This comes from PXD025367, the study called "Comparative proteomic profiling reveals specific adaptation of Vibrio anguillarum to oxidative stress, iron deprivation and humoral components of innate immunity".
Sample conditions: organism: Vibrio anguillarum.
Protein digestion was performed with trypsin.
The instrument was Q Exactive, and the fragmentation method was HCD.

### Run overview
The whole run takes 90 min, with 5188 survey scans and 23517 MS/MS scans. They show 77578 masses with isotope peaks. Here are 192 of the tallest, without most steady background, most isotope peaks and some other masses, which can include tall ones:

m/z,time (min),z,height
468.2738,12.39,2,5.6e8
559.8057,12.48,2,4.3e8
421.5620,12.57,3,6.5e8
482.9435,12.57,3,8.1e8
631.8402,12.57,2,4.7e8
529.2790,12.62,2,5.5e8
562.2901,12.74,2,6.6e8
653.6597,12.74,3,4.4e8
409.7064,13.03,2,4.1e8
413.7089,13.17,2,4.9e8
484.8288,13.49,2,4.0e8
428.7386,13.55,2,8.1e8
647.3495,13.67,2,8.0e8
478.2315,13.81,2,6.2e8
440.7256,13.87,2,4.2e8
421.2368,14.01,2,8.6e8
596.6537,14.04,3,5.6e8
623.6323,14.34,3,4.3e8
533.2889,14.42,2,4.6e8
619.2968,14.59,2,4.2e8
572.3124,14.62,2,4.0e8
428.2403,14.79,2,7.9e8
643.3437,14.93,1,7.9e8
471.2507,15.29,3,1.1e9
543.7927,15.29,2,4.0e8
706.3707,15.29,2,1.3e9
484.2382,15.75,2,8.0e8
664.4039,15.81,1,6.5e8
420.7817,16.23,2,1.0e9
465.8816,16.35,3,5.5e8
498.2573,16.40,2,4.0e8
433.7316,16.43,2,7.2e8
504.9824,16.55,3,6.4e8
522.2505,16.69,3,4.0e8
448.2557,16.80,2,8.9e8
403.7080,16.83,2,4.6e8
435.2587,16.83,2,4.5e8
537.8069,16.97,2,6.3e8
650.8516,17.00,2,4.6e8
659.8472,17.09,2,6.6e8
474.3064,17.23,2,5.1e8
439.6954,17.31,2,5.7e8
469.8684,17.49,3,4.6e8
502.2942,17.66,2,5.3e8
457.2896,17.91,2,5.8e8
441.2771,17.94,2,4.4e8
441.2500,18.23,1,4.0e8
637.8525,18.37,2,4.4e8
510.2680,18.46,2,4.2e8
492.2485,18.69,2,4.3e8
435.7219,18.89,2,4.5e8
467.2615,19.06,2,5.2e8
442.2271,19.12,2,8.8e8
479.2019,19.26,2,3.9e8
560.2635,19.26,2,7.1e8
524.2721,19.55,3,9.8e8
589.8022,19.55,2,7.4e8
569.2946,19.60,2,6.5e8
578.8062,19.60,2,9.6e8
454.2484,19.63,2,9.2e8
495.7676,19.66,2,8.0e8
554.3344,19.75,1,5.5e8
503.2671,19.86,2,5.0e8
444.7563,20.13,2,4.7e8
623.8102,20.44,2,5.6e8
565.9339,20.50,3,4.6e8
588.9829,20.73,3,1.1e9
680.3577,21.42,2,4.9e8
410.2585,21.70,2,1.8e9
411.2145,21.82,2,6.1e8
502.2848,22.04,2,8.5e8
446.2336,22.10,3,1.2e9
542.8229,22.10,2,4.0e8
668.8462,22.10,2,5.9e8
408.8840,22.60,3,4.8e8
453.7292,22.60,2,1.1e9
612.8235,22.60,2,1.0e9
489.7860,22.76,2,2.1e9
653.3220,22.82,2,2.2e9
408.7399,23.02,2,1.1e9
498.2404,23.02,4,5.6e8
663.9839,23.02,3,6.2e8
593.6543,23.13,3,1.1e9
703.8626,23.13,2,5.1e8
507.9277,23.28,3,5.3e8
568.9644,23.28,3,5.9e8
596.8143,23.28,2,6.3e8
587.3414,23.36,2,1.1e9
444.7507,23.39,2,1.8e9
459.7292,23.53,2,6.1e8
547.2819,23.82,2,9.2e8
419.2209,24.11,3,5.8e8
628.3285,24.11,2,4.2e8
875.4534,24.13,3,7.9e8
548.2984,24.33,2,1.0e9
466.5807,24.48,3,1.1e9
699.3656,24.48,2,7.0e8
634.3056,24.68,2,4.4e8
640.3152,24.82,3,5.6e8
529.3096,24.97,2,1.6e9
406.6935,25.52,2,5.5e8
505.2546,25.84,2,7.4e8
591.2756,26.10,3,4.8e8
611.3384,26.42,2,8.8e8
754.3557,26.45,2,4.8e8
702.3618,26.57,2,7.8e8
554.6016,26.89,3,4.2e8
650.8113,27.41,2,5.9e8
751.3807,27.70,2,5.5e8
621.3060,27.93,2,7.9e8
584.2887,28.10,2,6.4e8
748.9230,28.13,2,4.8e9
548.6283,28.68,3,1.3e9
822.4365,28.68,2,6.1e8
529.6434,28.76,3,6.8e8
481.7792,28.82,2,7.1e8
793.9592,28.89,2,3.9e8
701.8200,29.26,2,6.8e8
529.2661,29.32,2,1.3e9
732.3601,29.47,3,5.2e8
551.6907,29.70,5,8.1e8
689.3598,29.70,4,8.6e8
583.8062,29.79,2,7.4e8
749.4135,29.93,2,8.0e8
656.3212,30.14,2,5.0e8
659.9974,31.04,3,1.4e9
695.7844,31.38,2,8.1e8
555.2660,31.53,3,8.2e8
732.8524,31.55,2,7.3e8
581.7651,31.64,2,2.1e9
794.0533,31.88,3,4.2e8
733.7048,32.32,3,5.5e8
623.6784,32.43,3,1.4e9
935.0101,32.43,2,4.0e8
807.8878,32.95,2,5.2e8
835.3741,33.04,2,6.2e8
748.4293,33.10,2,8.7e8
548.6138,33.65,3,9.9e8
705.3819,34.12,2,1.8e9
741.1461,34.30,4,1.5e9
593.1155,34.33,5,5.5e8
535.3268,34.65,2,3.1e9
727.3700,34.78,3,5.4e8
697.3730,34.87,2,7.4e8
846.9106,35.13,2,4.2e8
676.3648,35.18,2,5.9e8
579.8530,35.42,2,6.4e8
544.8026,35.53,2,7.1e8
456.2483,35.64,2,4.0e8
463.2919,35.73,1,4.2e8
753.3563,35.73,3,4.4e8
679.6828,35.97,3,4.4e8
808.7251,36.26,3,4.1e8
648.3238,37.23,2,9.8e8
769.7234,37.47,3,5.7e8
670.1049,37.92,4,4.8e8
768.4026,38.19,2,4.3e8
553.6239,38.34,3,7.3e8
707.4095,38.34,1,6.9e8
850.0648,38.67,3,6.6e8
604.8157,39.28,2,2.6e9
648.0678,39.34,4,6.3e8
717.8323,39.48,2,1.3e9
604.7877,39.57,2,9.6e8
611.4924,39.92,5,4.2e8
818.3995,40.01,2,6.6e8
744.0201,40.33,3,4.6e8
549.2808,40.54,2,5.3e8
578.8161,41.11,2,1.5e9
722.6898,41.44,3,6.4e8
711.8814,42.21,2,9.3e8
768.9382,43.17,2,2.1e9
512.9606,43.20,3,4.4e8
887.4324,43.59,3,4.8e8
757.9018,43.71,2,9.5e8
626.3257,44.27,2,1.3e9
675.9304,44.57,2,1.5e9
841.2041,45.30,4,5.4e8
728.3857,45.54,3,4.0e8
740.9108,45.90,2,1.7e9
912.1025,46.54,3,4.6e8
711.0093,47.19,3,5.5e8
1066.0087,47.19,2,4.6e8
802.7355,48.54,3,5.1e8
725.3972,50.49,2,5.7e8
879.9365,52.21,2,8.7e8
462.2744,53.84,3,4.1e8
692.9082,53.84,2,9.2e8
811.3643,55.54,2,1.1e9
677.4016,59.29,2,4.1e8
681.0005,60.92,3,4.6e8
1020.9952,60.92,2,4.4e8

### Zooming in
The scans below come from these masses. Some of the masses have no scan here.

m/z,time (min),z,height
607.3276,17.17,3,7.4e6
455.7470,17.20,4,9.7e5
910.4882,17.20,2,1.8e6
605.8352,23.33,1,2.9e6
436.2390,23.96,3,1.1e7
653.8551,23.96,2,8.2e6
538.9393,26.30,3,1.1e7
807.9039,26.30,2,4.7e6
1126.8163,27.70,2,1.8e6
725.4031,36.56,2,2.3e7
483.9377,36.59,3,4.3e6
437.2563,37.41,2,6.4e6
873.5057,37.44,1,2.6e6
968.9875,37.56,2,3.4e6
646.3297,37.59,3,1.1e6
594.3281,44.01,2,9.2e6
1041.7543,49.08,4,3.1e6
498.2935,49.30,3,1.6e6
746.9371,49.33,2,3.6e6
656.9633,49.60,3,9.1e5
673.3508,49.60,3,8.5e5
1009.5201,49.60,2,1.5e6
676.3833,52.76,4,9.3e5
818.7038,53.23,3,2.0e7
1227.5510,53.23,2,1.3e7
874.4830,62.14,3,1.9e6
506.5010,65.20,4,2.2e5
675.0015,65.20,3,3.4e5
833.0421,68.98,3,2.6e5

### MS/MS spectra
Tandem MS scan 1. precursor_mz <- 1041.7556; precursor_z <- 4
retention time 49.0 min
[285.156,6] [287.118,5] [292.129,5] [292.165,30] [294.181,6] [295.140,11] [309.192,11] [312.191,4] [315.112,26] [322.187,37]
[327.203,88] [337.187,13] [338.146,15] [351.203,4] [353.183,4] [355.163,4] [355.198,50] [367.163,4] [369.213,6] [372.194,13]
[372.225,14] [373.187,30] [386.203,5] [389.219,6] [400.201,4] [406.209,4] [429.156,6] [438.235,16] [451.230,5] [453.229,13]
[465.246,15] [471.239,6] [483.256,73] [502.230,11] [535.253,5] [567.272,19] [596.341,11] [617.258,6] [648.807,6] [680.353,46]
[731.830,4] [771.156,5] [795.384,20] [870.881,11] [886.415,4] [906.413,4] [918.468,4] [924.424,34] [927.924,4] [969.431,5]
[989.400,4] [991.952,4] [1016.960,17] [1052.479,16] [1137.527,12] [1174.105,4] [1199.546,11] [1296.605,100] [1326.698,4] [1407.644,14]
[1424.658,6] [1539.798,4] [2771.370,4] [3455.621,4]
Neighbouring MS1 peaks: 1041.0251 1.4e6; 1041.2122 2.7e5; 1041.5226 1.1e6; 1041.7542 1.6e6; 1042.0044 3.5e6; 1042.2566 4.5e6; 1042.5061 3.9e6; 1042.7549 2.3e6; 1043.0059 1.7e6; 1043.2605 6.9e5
Best match: YKPPPNEAFTDSSHTVMEIQLPTGVQPFQEDLNMFR (0.90)
Interpreted peaks:
y10: 1296.605
int PTGVQ: 483.256
int PTGV: 355.198
y5: 680.353
y2: 322.187
y7: 924.424
b2: 292.165
int QPF: 373.187
y6: 795.384
y4: 567.272
y8: 1052.479
y11-NH3: 1407.644
y3: 453.229
b3-NH3: 372.194
y9: 1199.546
int MEIQ: 502.230
int GVQ: 285.156
int LPTG: 369.213
int PFQED: 617.258
y11: 1424.658
y10²⁺: 648.807
int LPT-H2O: 294.181
b3: 389.219
int PPPNE: 535.253
int TGVQ: 386.203
y7-H2O: 906.413
b16²⁺: 886.415
int PPPN: 406.209
int LPT: 312.191

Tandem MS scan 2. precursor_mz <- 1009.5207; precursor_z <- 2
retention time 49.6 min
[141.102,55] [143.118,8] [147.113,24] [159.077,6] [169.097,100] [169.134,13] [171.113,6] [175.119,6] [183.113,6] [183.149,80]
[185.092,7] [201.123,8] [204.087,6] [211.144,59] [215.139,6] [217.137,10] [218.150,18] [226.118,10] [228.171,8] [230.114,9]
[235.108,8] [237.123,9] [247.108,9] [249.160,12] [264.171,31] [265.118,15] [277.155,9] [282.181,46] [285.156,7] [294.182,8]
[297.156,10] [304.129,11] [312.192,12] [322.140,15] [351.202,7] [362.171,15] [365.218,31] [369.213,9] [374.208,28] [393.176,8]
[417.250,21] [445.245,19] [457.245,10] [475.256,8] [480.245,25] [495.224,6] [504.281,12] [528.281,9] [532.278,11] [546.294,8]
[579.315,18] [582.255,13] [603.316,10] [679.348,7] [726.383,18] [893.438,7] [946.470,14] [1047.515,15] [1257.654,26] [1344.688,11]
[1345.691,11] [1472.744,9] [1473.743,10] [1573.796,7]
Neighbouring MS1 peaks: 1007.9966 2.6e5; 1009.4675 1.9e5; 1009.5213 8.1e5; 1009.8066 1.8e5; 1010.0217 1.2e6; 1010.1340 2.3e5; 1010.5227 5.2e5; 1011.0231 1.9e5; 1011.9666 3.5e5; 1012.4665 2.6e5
Best match: APIYTGASPITGYFVDFAK (0.99)
Interpreted peaks:
b2: 169.097
int PI-CO: 183.149
int PI: 211.144
a2: 141.102
b3: 282.181
y3: 365.218
b3-H2O: 264.171
int PIY: 374.208
y11: 1257.654
y4: 480.245
y1: 147.113
a4: 417.250
b4: 445.245
y6: 726.383
y5: 579.315
y2: 218.150
int YTG: 322.140
int YT: 265.118
int FVD: 362.171
y9: 1047.515
y8: 946.470
int PIT: 312.192
int IY-CO: 249.160
y12 isotope: 1345.691
y12: 1344.688
int PIYTG: 532.278
int YTG-H2O: 304.129
b6: 603.316
y14 isotope: 1473.743
int ASPI: 369.213
int YT-CO: 237.123
int IY: 277.155
int TGA: 230.114
y14: 1472.744
b5-H2O: 528.281
int YT-H2O: 247.108
int YTGA: 393.176
int PIT-H2O: 294.182
int PIYT: 475.256
y2-NH3: 201.123
b5: 546.294
int SP: 185.092
y15: 1573.796
int PITGYF: 679.348
int IT: 215.139
int TG: 159.077

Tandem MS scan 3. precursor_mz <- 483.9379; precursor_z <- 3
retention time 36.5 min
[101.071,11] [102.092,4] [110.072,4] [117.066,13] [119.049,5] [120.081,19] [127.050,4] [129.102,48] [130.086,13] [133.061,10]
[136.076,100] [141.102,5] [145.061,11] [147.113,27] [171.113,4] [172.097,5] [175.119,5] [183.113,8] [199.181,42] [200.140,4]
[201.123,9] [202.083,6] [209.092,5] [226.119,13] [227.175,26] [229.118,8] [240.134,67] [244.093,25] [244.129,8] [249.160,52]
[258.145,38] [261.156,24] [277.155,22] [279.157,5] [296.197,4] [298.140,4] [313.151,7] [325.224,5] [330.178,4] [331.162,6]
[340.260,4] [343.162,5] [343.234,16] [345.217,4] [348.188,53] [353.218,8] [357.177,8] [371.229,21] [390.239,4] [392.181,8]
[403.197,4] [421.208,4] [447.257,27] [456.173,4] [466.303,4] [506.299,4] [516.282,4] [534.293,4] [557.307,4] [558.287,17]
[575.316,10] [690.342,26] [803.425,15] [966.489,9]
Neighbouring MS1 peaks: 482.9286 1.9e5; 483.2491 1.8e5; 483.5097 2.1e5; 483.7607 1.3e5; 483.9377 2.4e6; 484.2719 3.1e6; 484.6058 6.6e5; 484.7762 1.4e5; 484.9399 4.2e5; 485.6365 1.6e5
Best match: GSLIIYLDQVSNK (0.99)
Interpreted peaks:
imm. Y: 136.076
b3-H2O: 240.134
y3: 348.188
int IY-CO: 249.160
y1-H2O: 129.102
int LI-CO: 199.181
b3: 258.145
y4: 447.257
y1: 147.113
int LI: 227.175
y6: 690.342
int DQ: 244.093
y2: 261.156
int IY: 277.155
b4: 371.229
y5-NH3: 558.287
a4: 343.234
y7: 803.425
y1-NH3: 130.086
a2: 117.066
b2: 145.061
imm. Q: 101.071
y5: 575.316
y8: 966.489
int SL: 201.123
int YLD: 392.181
int LD: 229.118
int SL-H2O: 183.113
b4-H2O: 353.218
y2-NH3: 244.129
int LDQ: 357.177
y3-NH3: 331.162
int SN: 202.083
y5-H2O²⁺: 279.157
int DQV: 343.162
y5-H2O: 557.307
int LII: 340.260
int IIY: 390.239
b5-H2O: 466.303
y3-H2O: 330.178
b2-H2O: 127.050

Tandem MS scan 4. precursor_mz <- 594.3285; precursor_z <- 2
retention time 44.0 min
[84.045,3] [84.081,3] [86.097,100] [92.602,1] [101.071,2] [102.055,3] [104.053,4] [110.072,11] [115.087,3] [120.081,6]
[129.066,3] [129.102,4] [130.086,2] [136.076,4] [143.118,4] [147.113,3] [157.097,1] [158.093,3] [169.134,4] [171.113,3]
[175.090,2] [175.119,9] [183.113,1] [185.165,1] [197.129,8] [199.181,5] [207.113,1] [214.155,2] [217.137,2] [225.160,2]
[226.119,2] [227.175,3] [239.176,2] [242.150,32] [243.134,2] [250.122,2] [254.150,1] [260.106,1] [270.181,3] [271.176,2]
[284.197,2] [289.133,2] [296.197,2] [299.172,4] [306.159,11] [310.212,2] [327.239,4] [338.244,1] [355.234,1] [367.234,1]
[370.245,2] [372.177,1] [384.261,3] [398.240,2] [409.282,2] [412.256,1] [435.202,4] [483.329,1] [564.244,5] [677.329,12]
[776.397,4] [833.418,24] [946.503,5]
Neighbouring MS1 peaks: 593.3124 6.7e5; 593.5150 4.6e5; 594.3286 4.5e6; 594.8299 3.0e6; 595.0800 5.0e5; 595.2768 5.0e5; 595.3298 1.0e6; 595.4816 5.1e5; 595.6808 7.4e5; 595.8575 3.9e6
Best match: AGLLGVLEEMR (0.99)
Interpreted peaks:
imm. L/I: 86.097
b3: 242.150
y7: 833.418
y5: 677.329
y2: 306.159
y1: 175.119
y4: 564.244
y8: 946.503
int LL-CO: 199.181
y6: 776.397
y3: 435.202
int GV-CO: 129.102
a4: 327.239
int GL-CO: 143.118
imm. M: 104.053
int GL: 171.113
int LGV: 270.181
a5: 384.261
int LL: 227.175
imm. E-H2O: 84.045
imm. E: 102.055
y1-NH3: 158.093
b2: 129.066
y2-NH3: 289.133
a3: 214.155
int GLL: 284.197
int LE: 243.134
a2: 101.071
b5: 412.256
int GV: 157.097
int LEE: 372.177
b4: 355.234

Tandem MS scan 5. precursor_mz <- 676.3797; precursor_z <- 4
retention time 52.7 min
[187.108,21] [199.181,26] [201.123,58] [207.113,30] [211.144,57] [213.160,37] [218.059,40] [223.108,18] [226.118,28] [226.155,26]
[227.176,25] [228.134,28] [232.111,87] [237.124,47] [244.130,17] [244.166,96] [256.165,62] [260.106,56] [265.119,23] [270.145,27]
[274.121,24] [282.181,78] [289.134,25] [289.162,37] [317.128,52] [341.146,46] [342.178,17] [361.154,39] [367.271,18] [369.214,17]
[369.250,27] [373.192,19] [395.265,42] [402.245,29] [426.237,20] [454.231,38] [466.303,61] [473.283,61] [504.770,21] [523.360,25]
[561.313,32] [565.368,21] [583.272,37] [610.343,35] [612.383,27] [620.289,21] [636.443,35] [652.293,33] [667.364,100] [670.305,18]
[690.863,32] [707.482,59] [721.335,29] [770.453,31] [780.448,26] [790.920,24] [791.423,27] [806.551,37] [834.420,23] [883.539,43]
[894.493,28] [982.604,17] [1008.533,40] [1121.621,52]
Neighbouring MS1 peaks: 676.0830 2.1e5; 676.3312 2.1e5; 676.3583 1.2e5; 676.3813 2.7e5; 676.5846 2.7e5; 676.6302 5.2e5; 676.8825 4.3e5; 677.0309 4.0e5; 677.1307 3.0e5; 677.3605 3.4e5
Best match: KLPLALAVC[Carbamidomethyl]GVSLC[Carbamidomethyl]VLNNLGHALNR (0.99)
Interpreted peaks:
y6: 667.364
int PLA: 282.181
int ALA: 256.165
y4: 473.283
int PLALA: 466.303
b7: 707.482
int VC[Carbamidomethyl]G: 317.128
y10: 1121.621
b8-NH3²⁺: 395.265
y9: 1008.533
int SLC[Carbamidomethyl]: 361.154
y2: 289.162
b8: 806.551
b6: 636.443
y5: 610.343
y12²⁺: 690.863
y10²⁺: 561.313
y3: 402.245
y8: 894.493
int GVS-H2O: 226.118
y14²⁺ isotope: 791.423
int LALA: 369.250
y7: 780.448
b5: 523.360
y14²⁺: 790.920
y9²⁺: 504.770
int PLALAV: 565.368
int LC[Carbamidomethyl]V: 373.192
int GVS: 244.130
int LNN: 342.178

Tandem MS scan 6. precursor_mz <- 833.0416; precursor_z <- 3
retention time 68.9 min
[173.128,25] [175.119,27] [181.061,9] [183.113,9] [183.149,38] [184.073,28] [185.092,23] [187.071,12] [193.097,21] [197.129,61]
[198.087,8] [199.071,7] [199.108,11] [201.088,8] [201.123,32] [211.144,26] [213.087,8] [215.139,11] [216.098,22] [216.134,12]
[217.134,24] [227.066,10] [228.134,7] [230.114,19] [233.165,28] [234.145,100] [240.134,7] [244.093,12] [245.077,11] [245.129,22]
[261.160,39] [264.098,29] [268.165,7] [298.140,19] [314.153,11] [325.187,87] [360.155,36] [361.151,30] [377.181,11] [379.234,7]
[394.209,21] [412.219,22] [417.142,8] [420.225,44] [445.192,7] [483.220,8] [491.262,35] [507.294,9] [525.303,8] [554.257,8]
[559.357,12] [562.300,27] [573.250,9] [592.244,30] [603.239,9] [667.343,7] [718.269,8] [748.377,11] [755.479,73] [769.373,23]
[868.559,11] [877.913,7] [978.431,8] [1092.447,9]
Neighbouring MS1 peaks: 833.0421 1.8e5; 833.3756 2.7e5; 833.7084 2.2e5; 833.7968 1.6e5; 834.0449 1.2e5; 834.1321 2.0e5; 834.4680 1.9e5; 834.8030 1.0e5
Best match: [Carbamyl]-GYPVQSIEDPFDQDDWAAWSK (0.40)
Interpreted peaks:
y2: 234.145
int PVQ: 325.187
y3: 420.225
int DPF: 360.155
y4: 491.262
b3: 361.151
b2: 264.098
y5: 562.300
int PVQS: 412.219
y2-H2O: 216.134
y6: 748.377
int PFDQD: 603.239
int PFDQDD: 718.269
y8: 978.431
int PVQSI: 525.303
int DDW: 417.142
int SIED: 445.192

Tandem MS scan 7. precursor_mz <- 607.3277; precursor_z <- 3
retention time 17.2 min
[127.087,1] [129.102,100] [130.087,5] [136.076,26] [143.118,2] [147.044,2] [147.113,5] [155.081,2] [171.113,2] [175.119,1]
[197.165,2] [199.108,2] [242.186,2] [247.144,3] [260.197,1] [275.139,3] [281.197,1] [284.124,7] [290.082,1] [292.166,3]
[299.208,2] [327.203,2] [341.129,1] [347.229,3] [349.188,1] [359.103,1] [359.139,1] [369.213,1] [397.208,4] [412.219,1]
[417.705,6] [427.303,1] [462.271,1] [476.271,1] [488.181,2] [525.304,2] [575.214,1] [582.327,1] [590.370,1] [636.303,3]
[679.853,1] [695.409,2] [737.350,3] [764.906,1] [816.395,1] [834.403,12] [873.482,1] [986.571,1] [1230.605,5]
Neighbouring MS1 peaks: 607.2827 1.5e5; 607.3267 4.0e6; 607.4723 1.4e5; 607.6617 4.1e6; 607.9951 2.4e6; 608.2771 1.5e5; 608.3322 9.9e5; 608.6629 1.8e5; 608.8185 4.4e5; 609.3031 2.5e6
Best match: YKGLKPGELPTC[Carbamidomethyl]ESLK (0.99)
Interpreted peaks:
y1-H2O: 129.102
imm. Y: 136.076
y7: 834.403
int PGE: 284.124
y7²⁺: 417.705
y1: 147.113
y11: 1230.605
y1-NH3: 130.087
int PGEL: 397.208
b2: 292.166
y6: 737.350
y3: 347.229
b2-NH3: 275.139
y5: 636.303
int PTC[Carbamidomethyl]E: 488.181
int KGL: 299.208
y2-H2O: 242.186
y12²⁺: 679.853
y14²⁺: 764.906
b4: 462.271
y7-H2O: 816.395
b3: 349.188
int KGLK: 427.303
int KPGE: 412.219
b8: 873.482
y4: 476.271
int PTC[Carbamidomethyl]ES: 575.214
y2: 260.197
int PTC[Carbamidomethyl]-H2O: 341.129
b9: 986.571
b5: 590.370
int PTC[Carbamidomethyl]: 359.139

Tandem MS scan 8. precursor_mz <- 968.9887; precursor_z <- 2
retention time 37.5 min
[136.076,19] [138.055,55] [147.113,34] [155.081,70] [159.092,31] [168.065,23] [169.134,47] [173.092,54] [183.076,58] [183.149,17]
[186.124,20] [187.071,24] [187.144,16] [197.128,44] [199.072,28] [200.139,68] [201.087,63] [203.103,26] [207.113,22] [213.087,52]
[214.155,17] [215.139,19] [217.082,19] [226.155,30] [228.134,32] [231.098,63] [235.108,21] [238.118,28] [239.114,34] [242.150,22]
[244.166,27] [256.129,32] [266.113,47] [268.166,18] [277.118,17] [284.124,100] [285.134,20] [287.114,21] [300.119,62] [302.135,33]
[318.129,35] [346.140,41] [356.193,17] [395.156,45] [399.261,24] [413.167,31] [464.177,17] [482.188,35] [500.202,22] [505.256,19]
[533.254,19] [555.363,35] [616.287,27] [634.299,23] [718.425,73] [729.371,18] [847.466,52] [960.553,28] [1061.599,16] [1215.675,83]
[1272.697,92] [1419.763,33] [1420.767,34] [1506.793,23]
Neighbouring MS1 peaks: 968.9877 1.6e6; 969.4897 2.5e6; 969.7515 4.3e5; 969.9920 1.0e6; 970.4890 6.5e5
Best match: EATESFGPGTIEYRPVAI (0.99)
Interpreted peaks:
b3-H2O: 284.124
y12: 1272.697
y11: 1215.675
y6: 718.425
b2: 201.087
int TES-H2O: 300.119
b2-H2O: 183.076
a2: 173.092
y7: 847.466
int TES: 318.129
y5: 555.363
y13 isotope: 1420.767
y13: 1419.763
b3: 302.135
int PGT: 256.129
b4-H2O: 413.167
int PGT-H2O: 238.118
y8: 960.553
y4: 399.261
y14: 1506.793
b5-H2O: 500.202
imm. Y: 136.076
int PVA: 268.166
y9: 1061.599

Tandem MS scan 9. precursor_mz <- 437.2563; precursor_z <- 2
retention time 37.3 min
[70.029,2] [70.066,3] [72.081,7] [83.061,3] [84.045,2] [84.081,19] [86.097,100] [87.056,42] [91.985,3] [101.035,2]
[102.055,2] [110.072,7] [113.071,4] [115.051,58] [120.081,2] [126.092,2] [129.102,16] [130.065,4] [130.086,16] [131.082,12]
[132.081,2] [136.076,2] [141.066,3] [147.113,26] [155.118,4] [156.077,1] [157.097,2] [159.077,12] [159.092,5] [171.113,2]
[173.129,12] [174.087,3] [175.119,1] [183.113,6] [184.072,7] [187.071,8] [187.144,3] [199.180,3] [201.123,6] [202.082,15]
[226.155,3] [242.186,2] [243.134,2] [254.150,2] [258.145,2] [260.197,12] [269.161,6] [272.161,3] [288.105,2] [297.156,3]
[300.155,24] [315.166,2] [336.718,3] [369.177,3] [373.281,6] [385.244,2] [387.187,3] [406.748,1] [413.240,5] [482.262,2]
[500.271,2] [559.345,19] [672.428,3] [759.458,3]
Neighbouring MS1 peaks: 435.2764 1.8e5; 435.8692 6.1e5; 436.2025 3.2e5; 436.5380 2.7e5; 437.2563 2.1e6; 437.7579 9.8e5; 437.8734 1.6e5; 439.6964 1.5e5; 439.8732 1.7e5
Best match: [Carbamyl]-ASLGELIK (0.85)
Interpreted peaks:
imm. L/I: 86.097
b1: 115.051
a1: 87.056
y1: 147.113
int LGE: 300.155
y5: 559.345
imm. K-NH3: 84.081
y1-H2O: 129.102
y1-NH3: 130.086
b2: 202.082
int GE-CO: 159.077
int SL-CO: 173.129
y2: 260.197
int GE: 187.071
b2-H2O: 184.072
y3: 373.281
int SL: 201.123
int SL-H2O: 183.113
int LGEL: 413.240
a2: 174.087
y6²⁺: 336.718
y6: 672.428
b3-H2O: 297.156
y7: 759.458
int SLGE: 387.187
int EL: 243.134
int LG: 171.113
int SLG: 258.145
imm. E: 102.055
y2-H2O: 242.186
imm. E-H2O: 84.045
b3: 315.166

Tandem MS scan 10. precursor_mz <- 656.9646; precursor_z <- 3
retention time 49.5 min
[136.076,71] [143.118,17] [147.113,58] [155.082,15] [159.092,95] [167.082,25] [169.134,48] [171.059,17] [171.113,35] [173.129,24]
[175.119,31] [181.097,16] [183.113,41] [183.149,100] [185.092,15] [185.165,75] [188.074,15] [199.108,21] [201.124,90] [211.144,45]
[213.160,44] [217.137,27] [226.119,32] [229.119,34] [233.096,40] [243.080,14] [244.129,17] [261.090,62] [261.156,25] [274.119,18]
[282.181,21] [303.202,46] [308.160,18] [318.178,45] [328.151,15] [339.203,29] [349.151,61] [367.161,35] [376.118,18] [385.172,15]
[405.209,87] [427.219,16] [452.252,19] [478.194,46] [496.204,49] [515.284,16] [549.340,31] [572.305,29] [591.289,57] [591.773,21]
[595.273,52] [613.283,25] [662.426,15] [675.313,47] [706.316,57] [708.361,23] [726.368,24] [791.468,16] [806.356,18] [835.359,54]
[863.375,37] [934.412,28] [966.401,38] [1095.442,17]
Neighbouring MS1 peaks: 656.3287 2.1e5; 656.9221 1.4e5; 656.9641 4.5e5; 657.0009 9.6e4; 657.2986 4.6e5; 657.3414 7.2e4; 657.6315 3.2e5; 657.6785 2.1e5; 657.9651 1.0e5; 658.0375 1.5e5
Best match: none found

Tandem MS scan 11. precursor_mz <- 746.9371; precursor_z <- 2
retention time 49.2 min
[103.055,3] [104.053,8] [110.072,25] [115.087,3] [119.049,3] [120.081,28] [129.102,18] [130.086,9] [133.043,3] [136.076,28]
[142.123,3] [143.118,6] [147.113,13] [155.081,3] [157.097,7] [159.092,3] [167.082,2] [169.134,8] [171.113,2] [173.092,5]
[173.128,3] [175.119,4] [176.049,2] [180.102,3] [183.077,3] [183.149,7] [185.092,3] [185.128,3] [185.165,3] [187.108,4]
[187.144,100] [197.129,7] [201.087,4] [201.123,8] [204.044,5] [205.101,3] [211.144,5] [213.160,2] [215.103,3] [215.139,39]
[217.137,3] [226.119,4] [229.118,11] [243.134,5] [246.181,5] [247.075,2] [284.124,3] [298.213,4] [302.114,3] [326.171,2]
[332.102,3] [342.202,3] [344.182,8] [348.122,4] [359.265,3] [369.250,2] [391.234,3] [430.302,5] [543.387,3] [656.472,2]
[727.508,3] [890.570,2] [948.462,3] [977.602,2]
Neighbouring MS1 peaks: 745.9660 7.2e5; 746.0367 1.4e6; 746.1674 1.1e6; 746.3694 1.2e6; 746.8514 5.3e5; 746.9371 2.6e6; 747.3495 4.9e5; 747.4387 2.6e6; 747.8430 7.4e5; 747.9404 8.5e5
Best match: TLEATSYALLALVK (0.99)
Interpreted peaks:
a2: 187.144
b2: 215.139
imm. Y: 136.076
y1-H2O: 129.102
y1: 147.113
y1-NH3: 130.086
b3: 344.182
b2-H2O: 197.129
y4: 430.302
int LE: 243.134
y2: 246.181
int AT: 173.092
int ALL: 298.213
int EA: 201.087
int EA-H2O: 183.077
int AL: 185.128
y3: 359.265
y7: 727.508
y5: 543.387
int AT-H2O: 155.081
int LV-CO: 185.165
int LV: 213.160
b3-H2O: 326.171
y9: 977.602
y6: 656.472
int ALLA: 369.250
y8: 890.570

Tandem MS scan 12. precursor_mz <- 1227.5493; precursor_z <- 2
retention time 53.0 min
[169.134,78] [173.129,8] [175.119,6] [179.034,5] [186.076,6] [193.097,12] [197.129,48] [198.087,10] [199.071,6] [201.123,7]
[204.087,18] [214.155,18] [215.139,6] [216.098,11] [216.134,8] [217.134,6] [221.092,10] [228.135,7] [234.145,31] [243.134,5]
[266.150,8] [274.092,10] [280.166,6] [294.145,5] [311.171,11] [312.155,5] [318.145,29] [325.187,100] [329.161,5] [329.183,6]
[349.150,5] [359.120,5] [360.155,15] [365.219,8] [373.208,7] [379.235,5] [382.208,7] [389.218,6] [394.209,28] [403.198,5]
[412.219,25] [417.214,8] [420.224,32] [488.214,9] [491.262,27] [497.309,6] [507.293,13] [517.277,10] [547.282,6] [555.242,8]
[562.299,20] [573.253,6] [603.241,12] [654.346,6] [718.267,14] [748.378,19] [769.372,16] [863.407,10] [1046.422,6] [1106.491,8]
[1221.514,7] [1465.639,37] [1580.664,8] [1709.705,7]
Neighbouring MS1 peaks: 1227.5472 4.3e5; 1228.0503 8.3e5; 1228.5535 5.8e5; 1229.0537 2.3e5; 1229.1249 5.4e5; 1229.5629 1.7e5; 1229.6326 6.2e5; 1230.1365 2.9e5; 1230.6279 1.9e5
Best match: GYPVQSIEDPFDQDDWAAWSK (0.99)
Interpreted peaks:
int PVQ: 325.187
y12: 1465.639
y3: 420.224
y2: 234.145
b3: 318.145
y4: 491.262
int PVQS: 412.219
y5: 562.299
y6: 748.378
int DPF: 360.155
int PFDQDD: 718.267
a2: 193.097
int PFDQD: 603.241
int QSI-H2O: 311.171
b2: 221.092
y7: 863.407
int PFDQ: 488.214
y13: 1580.664
y2-H2O: 216.134
y9: 1106.491
b4: 417.214
y14: 1709.705
y10: 1221.514
int PVQSIE: 654.346
int QSI: 329.183
a4: 389.218
y3-NH3: 403.198
int DQD: 359.120
int WAA: 329.161

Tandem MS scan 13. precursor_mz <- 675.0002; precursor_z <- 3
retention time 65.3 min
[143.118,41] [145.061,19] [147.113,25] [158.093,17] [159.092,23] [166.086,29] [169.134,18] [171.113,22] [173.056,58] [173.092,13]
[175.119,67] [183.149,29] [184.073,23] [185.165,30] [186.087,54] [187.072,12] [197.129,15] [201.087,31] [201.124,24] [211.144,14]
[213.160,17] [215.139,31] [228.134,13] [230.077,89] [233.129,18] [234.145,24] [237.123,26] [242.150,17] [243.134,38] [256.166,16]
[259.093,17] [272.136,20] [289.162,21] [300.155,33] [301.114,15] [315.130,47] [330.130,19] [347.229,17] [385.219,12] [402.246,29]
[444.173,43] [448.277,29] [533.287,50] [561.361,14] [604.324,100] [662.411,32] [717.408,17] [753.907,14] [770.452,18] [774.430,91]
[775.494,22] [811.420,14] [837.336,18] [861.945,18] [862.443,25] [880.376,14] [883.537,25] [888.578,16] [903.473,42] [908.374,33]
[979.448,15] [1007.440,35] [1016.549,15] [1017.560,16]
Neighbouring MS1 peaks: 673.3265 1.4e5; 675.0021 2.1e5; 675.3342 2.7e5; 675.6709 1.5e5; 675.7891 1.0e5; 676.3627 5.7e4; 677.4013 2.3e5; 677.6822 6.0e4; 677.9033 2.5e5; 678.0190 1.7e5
Best match: DGGATDINAAVLEGIAMLNR with a sodium ion in place of a proton (+21.982 Da); the site is not settled (0.90)
Interpreted peaks:
y5: 604.324
y7: 774.430
b3: 230.077
y1: 175.119
b2: 173.056
int NA: 186.087
y4: 533.287
y8: 903.473
int AV-CO: 143.118
int LE: 243.134
b11: 1007.440
b10: 908.374
int LEG: 300.155
int LE-CO: 215.139
int VL-CO: 185.165
y3: 402.246
y16²⁺ isotope: 862.443
int AV: 171.113
y2: 289.162
y2-NH3: 272.136
a2: 145.061
b9: 837.336
y16²⁺: 861.945
y1-NH3: 158.093
int VL: 213.160
y6: 717.408
int AAV: 242.150
y9 isotope: 1017.560
b4: 301.114
y9: 1016.549
a11: 979.448
a10: 880.376
y15²⁺: 811.420
int AT: 173.092
int IN: 228.134
int EG: 187.072
y3-NH3: 385.219

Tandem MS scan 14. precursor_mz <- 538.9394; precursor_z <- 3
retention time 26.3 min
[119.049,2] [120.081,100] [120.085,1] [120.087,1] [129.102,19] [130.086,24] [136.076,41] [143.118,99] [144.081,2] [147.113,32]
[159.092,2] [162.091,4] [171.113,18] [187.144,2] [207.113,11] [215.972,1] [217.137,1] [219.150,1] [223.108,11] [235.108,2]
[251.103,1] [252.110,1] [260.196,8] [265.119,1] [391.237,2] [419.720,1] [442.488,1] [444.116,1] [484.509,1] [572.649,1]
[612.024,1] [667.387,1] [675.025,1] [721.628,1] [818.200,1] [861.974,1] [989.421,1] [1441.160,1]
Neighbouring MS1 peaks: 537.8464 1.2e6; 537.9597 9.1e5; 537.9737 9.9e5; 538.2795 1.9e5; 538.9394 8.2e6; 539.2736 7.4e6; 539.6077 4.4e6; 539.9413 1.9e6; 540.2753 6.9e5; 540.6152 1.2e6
Best match: AVFSYENHLYMIK (0.85)
Interpreted peaks:
imm. F: 120.081
a2: 143.118
imm. Y: 136.076
y1: 147.113
y1-NH3: 130.086
y1-H2O: 129.102
b2: 171.113
int SY-CO: 223.108
int FS-CO: 207.113
y2: 260.196
int FS: 235.108
y3: 391.237
int NH: 252.110
int SY: 251.103
y5: 667.387

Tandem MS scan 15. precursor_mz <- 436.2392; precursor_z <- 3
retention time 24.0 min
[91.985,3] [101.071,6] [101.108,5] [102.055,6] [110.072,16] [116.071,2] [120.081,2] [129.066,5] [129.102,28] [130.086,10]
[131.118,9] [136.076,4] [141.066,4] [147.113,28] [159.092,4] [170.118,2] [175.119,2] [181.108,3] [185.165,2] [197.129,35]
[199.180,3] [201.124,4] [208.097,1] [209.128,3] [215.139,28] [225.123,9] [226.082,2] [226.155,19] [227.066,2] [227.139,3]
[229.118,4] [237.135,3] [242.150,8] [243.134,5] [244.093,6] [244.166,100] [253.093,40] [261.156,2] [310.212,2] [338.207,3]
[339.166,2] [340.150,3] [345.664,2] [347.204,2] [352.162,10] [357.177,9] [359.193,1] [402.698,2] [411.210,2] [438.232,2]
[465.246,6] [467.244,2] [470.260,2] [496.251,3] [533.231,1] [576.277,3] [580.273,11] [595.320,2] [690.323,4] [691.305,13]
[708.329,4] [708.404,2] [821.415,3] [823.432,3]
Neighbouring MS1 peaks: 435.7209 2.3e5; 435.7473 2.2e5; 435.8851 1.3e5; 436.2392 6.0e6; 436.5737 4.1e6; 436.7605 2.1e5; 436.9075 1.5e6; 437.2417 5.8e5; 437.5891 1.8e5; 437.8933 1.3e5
Best match: ELLQDLVHDPK (0.99)
Interpreted peaks:
y2: 244.166
int HD: 253.093
a2: 215.139
y1: 147.113
y1-H2O: 129.102
y2-H2O: 226.155
imm. H: 110.072
int VHD: 352.162
y1-NH3: 130.086
int LQD: 357.177
b2-H2O: 225.123
int LQ: 242.150
imm. Q: 101.071
int QD: 244.093
a1: 102.055
int DLVH: 465.246
imm. K: 101.108
b2: 243.134
int DL: 229.118
int DL-CO: 201.124
int VH: 237.135
y4: 496.251
y2-NH3: 227.139
b3-H2O: 338.207
y7: 823.432
y5: 595.320
y6: 708.404
int LLQD: 470.260
y3: 359.193

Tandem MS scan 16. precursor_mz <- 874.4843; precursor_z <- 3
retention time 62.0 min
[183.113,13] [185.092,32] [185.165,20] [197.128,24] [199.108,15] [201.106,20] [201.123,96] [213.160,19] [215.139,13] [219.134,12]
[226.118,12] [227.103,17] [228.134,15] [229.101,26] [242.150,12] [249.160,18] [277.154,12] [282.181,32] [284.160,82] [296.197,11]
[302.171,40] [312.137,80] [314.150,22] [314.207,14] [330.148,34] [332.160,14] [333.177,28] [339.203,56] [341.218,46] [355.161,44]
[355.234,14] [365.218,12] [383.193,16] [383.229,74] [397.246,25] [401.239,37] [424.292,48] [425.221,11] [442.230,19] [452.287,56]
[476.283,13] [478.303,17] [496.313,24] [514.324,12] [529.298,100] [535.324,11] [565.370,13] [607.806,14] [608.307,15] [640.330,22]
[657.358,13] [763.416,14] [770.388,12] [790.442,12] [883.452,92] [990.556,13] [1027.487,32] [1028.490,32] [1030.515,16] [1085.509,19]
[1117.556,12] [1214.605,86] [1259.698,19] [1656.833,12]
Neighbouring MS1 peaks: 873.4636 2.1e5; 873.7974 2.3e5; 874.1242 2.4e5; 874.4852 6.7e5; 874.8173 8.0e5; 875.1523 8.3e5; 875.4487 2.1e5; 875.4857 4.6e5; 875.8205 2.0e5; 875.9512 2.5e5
Best match: TVTVLPALGLPMTLPSFPEQPVGEK (0.99)
Interpreted peaks:
y5: 529.298
b2: 201.123
y8: 883.452
y11: 1214.605
b3-H2O: 284.160
int PMT-H2O: 312.137
b4-H2O: 383.229
int PALG: 339.203
int PALGL: 452.287
int PEQ: 355.161
b3: 302.171
b4: 401.239
int PMT: 330.148
int LPA: 282.181
int PS: 185.092
y3: 333.177
int PM: 229.101
b5-H2O: 496.313
int PV: 197.128
y6-NH3: 640.330
int PSF-H2O: 314.150
int PM-CO: 201.106
int VL-CO: 185.165
y8²⁺: 442.230
int VL: 213.160
int PE: 227.103
int PVGE: 383.193
y9: 1030.515
int PE-CO: 199.108
int PEQPVG: 608.307
int TVL: 314.207
int PSF: 332.160
y11²⁺: 607.806
int ALGL: 355.234
y6: 657.358
b2-H2O: 183.113
int TL: 215.139
int QP: 226.118
y10: 1117.556
int ALG: 242.150
b5: 514.324
y15: 1656.833
int TVL-H2O: 296.197

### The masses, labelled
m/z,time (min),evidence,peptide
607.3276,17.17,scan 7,YKGLKPGELPTC[Carbamidomethyl]ESLK
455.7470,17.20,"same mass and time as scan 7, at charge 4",YKGLKPGELPTC[Carbamidomethyl]ESLK
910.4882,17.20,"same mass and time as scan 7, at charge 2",YKGLKPGELPTC[Carbamidomethyl]ESLK
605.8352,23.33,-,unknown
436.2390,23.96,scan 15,ELLQDLVHDPK
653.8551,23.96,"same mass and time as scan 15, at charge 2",ELLQDLVHDPK
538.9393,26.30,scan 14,AVFSYENHLYMIK
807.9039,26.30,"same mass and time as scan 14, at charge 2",AVFSYENHLYMIK
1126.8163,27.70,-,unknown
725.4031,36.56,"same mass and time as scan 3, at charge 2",GSLIIYLDQVSNK
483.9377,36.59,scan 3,GSLIIYLDQVSNK
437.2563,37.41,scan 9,[Carbamyl]-ASLGELIK
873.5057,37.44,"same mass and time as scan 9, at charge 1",[Carbamyl]-ASLGELIK
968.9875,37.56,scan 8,EATESFGPGTIEYRPVAI
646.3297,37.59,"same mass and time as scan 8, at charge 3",EATESFGPGTIEYRPVAI
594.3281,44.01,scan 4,AGLLGVLEEMR
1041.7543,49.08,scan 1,YKPPPNEAFTDSSHTVMEIQLPTGVQPFQEDLNMFR
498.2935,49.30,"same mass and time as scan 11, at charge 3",TLEATSYALLALVK
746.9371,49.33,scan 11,TLEATSYALLALVK
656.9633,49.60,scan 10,unknown
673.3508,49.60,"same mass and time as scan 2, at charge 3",APIYTGASPITGYFVDFAK
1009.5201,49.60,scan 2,APIYTGASPITGYFVDFAK
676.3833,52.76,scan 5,KLPLALAVC[Carbamidomethyl]GVSLC[Carbamidomethyl]VLNNLGHALNR
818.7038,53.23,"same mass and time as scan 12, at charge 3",GYPVQSIEDPFDQDDWAAWSK
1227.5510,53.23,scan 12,GYPVQSIEDPFDQDDWAAWSK
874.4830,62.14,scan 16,TVTVLPALGLPMTLPSFPEQPVGEK
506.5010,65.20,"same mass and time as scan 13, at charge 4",DGGATDINAAVLEGIAMLNR + a sodium ion in place of a proton (+21.982 Da) (site open)
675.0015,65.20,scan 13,DGGATDINAAVLEGIAMLNR with a sodium ion in place of a proton (+21.982 Da) (unlocalised)
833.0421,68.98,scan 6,[Carbamyl]-GYPVQSIEDPFDQDDWAAWSK (only a guess)